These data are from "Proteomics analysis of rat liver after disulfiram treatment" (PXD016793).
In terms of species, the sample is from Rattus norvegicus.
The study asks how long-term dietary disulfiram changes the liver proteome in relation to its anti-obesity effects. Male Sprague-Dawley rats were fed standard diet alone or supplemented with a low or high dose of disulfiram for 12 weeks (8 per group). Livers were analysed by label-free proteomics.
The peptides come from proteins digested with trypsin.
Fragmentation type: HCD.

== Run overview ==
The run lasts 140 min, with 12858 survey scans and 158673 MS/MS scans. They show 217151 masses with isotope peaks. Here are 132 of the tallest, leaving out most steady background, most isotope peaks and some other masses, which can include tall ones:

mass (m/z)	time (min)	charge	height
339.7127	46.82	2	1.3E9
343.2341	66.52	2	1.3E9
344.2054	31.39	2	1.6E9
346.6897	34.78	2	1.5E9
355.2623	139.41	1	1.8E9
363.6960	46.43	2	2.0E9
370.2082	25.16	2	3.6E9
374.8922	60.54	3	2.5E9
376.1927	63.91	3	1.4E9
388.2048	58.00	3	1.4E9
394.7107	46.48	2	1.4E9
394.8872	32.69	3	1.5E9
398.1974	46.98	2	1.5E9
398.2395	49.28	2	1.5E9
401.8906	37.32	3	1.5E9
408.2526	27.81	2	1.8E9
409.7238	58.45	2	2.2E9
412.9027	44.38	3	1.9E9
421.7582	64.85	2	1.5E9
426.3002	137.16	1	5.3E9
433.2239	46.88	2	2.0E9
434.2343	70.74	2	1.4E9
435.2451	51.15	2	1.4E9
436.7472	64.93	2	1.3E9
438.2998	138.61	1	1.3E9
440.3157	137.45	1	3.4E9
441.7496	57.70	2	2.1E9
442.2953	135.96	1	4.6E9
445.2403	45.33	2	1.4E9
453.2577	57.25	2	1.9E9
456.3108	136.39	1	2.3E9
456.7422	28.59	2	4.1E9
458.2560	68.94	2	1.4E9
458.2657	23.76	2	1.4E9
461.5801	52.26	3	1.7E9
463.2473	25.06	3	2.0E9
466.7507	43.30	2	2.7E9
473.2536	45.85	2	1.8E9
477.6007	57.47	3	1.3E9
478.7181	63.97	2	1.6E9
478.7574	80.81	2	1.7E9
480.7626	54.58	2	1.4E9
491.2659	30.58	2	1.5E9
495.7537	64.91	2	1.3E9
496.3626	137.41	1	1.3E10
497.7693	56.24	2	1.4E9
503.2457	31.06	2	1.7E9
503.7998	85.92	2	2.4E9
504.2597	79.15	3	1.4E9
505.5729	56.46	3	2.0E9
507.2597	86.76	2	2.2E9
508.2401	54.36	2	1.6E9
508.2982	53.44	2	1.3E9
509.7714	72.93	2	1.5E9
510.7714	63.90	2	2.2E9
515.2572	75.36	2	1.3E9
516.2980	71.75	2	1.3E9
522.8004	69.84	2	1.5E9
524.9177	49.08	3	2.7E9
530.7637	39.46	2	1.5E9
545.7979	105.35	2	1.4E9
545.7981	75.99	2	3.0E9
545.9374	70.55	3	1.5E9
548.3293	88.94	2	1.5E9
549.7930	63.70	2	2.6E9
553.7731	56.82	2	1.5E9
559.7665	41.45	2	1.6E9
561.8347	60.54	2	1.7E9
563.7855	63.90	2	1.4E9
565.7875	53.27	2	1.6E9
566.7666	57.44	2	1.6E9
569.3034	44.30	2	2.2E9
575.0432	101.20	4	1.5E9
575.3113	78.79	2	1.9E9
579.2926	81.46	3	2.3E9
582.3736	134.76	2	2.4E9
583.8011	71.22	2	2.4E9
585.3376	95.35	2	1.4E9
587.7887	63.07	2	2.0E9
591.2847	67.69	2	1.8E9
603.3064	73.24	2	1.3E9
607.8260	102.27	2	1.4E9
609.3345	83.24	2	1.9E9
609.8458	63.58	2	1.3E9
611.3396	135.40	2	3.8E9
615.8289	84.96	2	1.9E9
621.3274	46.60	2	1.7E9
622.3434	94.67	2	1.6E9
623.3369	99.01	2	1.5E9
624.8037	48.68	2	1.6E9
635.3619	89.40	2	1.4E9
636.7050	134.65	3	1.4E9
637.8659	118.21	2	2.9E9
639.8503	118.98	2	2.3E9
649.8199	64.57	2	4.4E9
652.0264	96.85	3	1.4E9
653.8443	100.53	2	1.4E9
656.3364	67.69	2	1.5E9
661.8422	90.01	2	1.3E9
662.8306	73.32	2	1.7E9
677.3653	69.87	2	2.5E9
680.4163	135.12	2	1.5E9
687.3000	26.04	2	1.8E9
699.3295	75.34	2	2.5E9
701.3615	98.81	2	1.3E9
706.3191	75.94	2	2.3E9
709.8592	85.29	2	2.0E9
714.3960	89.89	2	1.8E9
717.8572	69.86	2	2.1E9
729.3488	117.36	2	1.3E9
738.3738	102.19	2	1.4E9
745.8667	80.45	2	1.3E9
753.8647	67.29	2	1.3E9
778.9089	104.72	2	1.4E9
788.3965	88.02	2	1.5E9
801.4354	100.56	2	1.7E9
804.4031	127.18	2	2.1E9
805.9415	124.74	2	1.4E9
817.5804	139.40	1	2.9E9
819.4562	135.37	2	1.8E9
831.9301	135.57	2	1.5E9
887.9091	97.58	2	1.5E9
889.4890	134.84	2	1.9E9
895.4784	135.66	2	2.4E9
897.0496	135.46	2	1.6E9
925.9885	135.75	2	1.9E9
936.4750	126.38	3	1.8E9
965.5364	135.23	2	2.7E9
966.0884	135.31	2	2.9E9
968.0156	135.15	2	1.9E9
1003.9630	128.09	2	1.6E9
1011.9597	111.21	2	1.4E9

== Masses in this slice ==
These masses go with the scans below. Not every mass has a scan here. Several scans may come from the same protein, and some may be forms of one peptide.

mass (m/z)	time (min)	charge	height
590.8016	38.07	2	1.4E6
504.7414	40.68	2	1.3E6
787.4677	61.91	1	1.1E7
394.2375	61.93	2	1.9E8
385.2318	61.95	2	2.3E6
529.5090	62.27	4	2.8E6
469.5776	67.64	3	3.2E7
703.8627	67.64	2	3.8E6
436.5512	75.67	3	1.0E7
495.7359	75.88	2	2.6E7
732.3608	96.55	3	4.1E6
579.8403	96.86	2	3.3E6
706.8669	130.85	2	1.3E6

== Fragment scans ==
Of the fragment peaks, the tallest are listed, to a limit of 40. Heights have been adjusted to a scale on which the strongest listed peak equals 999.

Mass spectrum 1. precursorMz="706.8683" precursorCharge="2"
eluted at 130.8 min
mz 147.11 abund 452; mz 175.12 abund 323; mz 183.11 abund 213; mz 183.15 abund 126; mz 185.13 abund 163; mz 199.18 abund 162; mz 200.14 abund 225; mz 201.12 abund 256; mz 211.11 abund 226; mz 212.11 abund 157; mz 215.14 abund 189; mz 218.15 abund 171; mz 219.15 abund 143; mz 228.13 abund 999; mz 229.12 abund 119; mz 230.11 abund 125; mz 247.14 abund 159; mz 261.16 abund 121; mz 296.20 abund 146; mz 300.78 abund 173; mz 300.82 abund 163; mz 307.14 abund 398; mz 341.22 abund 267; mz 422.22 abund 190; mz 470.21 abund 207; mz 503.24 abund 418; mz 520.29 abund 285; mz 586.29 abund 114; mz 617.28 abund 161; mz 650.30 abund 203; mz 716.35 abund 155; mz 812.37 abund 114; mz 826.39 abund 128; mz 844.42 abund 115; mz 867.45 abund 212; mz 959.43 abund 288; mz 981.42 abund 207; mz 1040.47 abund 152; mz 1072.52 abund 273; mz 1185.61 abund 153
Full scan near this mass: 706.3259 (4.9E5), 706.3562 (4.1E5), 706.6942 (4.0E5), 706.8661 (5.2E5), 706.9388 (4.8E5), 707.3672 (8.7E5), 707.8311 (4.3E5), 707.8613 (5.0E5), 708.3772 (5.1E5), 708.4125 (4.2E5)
Top candidate: LNLLDQVFYC(+57.02)K, near certain, 99%
From: FYVE, RhoGEF and PH domain-containing protein 4 (Fgd4, O88387)
Peak annotations: 147.11 y1, 200.14 a2, 201.12 internal LD-CO, 211.11 b2-NH3, 219.15 internal VF-CO, 228.13 b2, 229.12 internal LD, 247.14 internal VF, 307.14 y2, 341.22 b3, 470.21 y3, 617.28 y4, 716.35 y5, 959.43 y7, 1072.52 y8, 1185.61 y9

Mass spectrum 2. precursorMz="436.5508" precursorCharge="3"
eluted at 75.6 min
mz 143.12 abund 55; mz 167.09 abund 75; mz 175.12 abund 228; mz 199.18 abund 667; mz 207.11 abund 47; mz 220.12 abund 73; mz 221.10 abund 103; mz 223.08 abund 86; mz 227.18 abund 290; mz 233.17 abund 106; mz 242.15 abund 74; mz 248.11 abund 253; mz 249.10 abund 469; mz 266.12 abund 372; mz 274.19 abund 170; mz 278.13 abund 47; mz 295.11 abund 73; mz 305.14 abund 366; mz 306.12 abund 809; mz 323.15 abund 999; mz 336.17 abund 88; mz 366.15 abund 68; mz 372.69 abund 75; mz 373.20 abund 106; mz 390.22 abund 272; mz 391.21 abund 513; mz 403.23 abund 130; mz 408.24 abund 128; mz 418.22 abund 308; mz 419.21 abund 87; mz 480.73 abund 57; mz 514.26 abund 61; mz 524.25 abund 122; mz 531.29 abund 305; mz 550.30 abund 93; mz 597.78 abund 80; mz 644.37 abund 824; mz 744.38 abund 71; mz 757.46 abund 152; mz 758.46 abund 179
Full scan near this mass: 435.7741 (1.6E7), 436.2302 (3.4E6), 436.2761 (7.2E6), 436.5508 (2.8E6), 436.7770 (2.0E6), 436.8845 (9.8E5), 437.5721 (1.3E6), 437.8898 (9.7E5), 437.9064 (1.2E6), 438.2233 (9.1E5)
Top candidate: IFSSEH(+57.02)DIFR, toss-up, 40%
From: Long-chain specific acyl-CoA dehydrogenase, mitochondrial (Acadl, P15650), if the peptide is right
Peak annotations: 175.12 y1, 233.17 a2, 372.69 y5 2+, 480.73 y7 2+, 524.25 y8 2+, 550.30 y4, 597.78 y9 2+, 744.38 y5

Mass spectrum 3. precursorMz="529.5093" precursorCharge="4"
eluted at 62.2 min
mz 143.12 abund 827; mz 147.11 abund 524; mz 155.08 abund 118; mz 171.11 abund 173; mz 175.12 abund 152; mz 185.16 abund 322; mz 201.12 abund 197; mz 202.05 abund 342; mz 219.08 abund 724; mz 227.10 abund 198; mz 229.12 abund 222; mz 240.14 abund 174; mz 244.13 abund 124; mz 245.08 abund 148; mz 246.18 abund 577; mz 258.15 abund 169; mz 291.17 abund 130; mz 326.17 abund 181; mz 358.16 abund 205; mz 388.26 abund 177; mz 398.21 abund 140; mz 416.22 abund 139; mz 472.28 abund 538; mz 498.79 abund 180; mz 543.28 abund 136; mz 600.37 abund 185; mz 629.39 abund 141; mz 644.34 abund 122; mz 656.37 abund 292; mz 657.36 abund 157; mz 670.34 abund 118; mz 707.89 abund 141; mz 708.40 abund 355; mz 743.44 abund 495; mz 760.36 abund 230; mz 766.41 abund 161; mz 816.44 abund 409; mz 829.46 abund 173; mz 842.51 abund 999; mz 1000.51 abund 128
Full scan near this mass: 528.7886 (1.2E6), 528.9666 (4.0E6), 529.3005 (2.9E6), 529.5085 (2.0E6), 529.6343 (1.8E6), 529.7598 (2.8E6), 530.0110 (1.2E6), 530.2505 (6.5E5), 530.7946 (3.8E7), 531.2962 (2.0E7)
Top candidate: IVETHNEEYPHTFQVSGK, toss-up, 60%
From: FYVE, RhoGEF and PH domain-containing protein 4 (Fgd4, O88387), if the peptide is right
Peak annotations: 147.11 y1, 185.16 a2, 291.17 y3, 766.41 y7, 1000.51 y9

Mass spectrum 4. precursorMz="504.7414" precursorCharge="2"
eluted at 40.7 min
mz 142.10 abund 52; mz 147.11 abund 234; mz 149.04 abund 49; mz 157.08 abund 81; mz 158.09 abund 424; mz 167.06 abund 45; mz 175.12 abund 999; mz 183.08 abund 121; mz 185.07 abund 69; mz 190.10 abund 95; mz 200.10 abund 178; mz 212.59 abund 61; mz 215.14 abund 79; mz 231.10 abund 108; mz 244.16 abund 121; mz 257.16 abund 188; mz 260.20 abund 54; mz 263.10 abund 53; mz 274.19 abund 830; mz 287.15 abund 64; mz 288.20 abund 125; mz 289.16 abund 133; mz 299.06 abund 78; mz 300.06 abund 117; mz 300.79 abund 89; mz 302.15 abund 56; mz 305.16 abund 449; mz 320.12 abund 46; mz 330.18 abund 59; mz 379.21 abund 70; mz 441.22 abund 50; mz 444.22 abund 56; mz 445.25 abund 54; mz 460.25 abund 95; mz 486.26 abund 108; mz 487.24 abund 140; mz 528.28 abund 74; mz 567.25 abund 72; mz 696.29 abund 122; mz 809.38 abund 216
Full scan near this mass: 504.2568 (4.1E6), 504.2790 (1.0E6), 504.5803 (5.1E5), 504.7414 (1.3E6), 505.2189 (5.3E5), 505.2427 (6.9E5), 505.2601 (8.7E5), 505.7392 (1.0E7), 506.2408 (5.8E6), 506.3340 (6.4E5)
Top candidate: AQLEYDGGR, near certain, 99%
From: FYVE, RhoGEF and PH domain-containing protein 4 (Fgd4, O88387)
Peak annotations: 158.09 y1-NH3, 175.12 y1, 183.08 b2-NH3, 200.10 b2, 289.16 y3, 567.25 y5, 696.29 y6, 809.38 y7

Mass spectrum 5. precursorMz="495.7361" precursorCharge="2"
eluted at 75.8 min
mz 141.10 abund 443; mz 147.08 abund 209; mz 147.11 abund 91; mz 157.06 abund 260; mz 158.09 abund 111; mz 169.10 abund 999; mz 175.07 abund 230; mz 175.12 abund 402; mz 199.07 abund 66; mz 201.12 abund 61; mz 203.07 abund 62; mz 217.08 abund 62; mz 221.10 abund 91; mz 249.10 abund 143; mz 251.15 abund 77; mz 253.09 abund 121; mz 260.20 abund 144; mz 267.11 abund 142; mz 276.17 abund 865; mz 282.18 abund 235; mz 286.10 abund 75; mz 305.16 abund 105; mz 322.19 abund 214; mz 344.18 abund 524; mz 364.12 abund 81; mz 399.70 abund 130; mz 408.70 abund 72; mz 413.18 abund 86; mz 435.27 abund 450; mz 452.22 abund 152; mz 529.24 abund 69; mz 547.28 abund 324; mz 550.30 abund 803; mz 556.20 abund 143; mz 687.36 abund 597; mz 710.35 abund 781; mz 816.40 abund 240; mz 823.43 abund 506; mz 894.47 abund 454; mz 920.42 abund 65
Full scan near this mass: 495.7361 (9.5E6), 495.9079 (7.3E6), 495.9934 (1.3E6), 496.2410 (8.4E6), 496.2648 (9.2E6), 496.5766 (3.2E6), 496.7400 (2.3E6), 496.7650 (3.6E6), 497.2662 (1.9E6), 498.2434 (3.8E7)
Top candidate: SSEHDIFR, near certain, 99%
From: Long-chain specific acyl-CoA dehydrogenase, mitochondrial (Acadl, P15650)
Peak annotations: 147.08 a2, 157.06 b2-H2O, 158.09 y1-NH3, 175.07 b2, 175.12 y1, 199.07 internal SE-H2O, 217.08 internal SE, 249.10 internal EH-H2O, 253.09 internal HD, 267.11 internal EH, 286.10 b3-H2O, 305.16 y2-NH3, 322.19 y2, 344.18 y5 2+, 399.70 y6-H2O 2+, 408.70 y6 2+, 435.27 y3, 452.22 y7 2+, 550.30 y4, 556.20 b5, 687.36 y5, 816.40 y6

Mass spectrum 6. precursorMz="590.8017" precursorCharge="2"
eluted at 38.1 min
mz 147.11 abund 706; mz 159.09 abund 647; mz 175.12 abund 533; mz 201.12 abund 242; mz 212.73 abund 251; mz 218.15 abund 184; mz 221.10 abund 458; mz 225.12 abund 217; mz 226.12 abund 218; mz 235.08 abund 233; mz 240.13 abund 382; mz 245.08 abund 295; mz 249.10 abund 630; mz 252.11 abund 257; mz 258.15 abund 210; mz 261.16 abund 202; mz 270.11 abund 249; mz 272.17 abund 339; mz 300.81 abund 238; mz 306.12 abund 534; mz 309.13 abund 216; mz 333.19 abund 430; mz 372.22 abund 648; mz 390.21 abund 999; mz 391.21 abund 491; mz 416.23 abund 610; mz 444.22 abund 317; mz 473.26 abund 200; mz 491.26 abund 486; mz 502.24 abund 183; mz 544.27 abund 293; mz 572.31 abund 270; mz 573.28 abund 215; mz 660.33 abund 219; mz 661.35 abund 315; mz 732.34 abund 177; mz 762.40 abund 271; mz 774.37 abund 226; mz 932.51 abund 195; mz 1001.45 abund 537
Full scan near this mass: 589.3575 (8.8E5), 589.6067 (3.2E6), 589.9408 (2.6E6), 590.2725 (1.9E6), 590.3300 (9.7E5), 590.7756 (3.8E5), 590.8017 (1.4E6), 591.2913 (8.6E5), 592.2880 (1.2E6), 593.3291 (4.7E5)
Top candidate: (-17.03)-QHGLTSTTPQK, near certain, 99%
From: FYVE, RhoGEF and PH domain-containing protein 4 (Fgd4, O88387)
Peak annotations: 147.11 y1, 221.10 a2, 249.10 b2, 258.15 y2-NH3, 306.12 b3, 372.22 y3, 502.24 b5-H2O, 661.35 y6, 762.40 y7, 932.51 y9

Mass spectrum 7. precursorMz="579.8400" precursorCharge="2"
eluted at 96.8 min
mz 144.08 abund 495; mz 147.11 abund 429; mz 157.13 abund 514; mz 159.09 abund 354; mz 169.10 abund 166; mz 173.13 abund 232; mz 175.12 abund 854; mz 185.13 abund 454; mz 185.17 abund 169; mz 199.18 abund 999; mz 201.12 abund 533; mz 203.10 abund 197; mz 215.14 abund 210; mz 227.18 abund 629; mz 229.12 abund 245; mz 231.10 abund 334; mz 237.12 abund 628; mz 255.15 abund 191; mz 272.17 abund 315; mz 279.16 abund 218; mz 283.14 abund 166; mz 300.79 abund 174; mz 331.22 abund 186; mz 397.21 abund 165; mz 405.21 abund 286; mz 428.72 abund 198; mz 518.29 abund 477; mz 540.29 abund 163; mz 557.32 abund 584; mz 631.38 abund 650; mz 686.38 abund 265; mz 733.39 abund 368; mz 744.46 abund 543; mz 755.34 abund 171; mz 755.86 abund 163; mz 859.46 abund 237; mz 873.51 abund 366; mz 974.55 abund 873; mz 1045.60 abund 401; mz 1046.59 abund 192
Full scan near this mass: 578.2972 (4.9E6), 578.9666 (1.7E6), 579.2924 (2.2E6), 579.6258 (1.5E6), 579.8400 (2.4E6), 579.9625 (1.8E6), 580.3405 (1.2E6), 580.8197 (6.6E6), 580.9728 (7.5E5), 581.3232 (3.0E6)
Top candidate: IATELLLTER, near certain, 99%
From: FYVE, RhoGEF and PH domain-containing protein 4 (Fgd4, O88387)
Peak annotations: 157.13 a2, 175.12 y1, 185.13 b2, 397.21 b4-H2O, 405.21 y3, 518.29 y4, 631.38 y5, 744.46 y6, 873.51 y7, 974.55 y8, 1045.60 y9

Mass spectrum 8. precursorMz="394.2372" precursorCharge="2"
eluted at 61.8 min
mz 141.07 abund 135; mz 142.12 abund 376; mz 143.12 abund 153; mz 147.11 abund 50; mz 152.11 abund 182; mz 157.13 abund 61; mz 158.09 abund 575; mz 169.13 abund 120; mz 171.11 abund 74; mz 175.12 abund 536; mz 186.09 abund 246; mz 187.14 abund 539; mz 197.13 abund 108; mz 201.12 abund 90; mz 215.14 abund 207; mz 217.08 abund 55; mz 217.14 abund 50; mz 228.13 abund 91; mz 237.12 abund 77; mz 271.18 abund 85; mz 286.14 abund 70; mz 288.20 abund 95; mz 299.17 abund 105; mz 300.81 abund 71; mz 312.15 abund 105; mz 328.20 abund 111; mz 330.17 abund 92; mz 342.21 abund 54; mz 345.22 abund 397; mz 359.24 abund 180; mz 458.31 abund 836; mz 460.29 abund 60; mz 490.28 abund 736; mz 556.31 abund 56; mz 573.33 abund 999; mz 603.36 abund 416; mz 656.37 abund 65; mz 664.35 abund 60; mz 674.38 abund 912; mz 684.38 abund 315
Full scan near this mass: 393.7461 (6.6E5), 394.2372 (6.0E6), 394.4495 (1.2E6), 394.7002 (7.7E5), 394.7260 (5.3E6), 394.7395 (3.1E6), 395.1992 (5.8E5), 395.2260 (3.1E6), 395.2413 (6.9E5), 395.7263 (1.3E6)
Top candidate: LTDIGIR, near certain, 98%
From: Long-chain specific acyl-CoA dehydrogenase, mitochondrial (Acadl, P15650)
Peak annotations: 143.12 internal IG-CO, 158.09 y1-NH3, 171.11 internal IG, 175.12 y1, 187.14 a2, 197.13 b2-H2O, 215.14 b2, 217.08 internal TD, 271.18 y2-NH3, 286.14 internal DIG, 288.20 y2, 312.15 b3-H2O, 328.20 y3-NH3, 330.17 b3, 345.22 y3, 458.31 y4, 556.31 y5-NH3, 573.33 y5, 656.37 y6-H2O, 674.38 y6

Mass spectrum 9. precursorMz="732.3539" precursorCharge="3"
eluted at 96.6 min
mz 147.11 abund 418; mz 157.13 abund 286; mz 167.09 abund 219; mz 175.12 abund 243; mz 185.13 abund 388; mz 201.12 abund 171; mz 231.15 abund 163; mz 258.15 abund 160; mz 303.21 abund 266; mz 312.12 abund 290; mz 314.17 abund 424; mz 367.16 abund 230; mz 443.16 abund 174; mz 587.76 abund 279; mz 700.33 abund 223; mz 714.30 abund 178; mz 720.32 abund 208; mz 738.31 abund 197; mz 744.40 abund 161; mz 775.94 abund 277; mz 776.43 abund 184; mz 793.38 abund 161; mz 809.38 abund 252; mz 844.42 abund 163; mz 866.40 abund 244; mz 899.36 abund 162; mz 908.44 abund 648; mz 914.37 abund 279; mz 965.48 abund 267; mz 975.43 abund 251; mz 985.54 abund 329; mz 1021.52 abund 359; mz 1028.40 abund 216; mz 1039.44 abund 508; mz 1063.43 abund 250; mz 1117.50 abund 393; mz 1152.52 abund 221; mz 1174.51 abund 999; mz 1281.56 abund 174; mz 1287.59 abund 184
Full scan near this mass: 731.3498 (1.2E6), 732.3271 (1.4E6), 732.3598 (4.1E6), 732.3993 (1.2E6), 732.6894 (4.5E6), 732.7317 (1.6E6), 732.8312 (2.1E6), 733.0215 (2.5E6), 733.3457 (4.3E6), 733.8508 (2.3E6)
Top candidate: KFFQEEVIPYH(+57.02)EEWEK, toss-up, 40%
From: Long-chain specific acyl-CoA dehydrogenase, mitochondrial (Acadl, P15650), if the peptide is right
Peak annotations: 147.11 y1, 258.15 y2-H2O, 587.76 y8 2+, 720.32 y5, 809.38 b6, 908.44 b7, 1021.52 b8, 1174.51 y8, 1287.59 y9

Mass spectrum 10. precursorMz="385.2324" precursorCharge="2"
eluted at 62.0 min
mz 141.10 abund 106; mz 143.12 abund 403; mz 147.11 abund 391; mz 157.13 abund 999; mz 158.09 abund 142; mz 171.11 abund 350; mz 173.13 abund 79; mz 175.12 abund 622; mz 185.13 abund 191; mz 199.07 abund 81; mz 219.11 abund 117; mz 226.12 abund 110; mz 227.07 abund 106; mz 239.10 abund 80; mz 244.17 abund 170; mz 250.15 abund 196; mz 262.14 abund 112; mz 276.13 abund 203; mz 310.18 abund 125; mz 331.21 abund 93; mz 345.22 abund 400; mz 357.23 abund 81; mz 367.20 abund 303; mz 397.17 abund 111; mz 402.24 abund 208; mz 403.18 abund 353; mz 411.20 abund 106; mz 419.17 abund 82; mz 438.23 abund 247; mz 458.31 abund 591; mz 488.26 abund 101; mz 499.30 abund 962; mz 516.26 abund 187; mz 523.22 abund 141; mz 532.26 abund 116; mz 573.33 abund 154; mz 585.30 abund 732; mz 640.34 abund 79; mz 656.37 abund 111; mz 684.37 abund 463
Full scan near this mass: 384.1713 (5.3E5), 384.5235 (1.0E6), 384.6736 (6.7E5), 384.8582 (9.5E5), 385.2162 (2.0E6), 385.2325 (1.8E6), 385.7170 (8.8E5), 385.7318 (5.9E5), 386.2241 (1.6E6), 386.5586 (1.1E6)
Against scan 8, the neutral mass is about 18.01 Da lighter. The peaks in common include that scan's y1, y3, y4 and y5. Shifted by that mass: that scan's y6 to 656.37.
Top candidate: LT(-18.01)DIGIR, very likely, 85%
From: Long-chain specific acyl-CoA dehydrogenase, mitochondrial (Acadl, P15650)
Peak annotations: 158.09 y1-NH3, 175.12 y1, 345.22 y3, 458.31 y4, 573.33 y5, 656.37 y6

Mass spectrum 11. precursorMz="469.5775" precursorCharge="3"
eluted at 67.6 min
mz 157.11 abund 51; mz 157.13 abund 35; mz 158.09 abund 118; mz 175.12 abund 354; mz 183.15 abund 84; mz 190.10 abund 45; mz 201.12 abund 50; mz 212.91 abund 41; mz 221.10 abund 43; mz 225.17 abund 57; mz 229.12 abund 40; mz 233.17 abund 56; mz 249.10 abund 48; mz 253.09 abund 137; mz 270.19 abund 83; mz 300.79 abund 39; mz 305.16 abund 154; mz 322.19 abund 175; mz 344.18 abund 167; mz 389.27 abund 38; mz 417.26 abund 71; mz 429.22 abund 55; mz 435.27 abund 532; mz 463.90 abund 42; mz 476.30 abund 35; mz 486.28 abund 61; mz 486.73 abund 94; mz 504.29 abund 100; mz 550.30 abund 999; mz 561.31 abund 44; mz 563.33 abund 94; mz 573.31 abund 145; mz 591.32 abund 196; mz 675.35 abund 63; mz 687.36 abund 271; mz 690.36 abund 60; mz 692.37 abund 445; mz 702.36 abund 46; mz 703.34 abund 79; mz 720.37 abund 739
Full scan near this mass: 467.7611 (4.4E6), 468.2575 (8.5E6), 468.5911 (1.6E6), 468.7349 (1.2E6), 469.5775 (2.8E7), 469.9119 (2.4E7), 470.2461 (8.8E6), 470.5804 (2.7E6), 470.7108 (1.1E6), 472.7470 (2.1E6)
Compared with scan 5, this peptide measures about 416.25 Da heavier. The peaks in common include scan 5's y1, y2, y3, y4, y5 and y5 2+. Moved by the same mass: scan 5's b2 to 591.32 (b5 here).
Top candidate: RIFSSEHDIFR, near certain, 99%
From: Long-chain specific acyl-CoA dehydrogenase, mitochondrial (Acadl, P15650)
Peak annotations: 157.11 y1-H2O, 158.09 y1-NH3, 175.12 y1, 201.12 internal DI-CO, 229.12 internal DI, 253.09 internal HD, 270.19 b2, 305.16 y2-NH3, 322.19 y2, 344.18 y5 2+, 389.27 a3, 417.26 b3, 429.22 b7 2+, 435.27 y3, 463.90 precursor-NH3 3+, 476.30 a4, 486.28 b4-H2O, 486.73 b8 2+, 504.29 b4, 550.30 y4, 563.33 a5, 573.31 b5-H2O, 591.32 b5, 687.36 y5, 692.37 a6, 702.36 b6-H2O, 703.34 b6-NH3, 720.37 b6

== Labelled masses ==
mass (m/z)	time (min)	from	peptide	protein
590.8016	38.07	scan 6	(-17.03)-QHGLTSTTPQK	Fgd4
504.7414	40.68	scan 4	AQLEYDGGR	Fgd4
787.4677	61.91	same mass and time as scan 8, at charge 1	LTDIGIR	Acadl
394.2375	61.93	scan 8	LTDIGIR	Acadl
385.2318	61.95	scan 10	LT(-18.01)DIGIR	Acadl
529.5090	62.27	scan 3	IVETHNEEYPHTFQVSGK (uncertain)	Fgd4, if the peptide is right
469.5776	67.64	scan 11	RIFSSEHDIFR	Acadl
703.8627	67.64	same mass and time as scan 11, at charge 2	RIFSSEHDIFR	Acadl
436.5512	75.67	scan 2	IFSSEH(+57.02)DIFR (only a guess)	Acadl, if the peptide is right
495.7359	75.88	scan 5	SSEHDIFR	Acadl
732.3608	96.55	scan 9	KFFQEEVIPYH(+57.02)EEWEK (only a guess)	Acadl, if the peptide is right
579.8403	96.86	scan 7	IATELLLTER	Fgd4
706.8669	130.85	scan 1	LNLLDQVFYC(+57.02)K	Fgd4

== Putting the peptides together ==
- Scans 1, 4, 6 and 7: 4 peptides of FYVE, RhoGEF and PH domain-containing protein 4 (Fgd4, O88387). These scans cover residues 55-65, 210-219, 225-235 and 598-606 of its 766 residues. Scan 3 may belong here too.
- Scans 5, 8, 10 and 11: 3 peptides of Long-chain specific acyl-CoA dehydrogenase, mitochondrial (Acadl, P15650). These scans cover residues 44-61 of its 430 residues. Scans 2 and 9 may belong here too.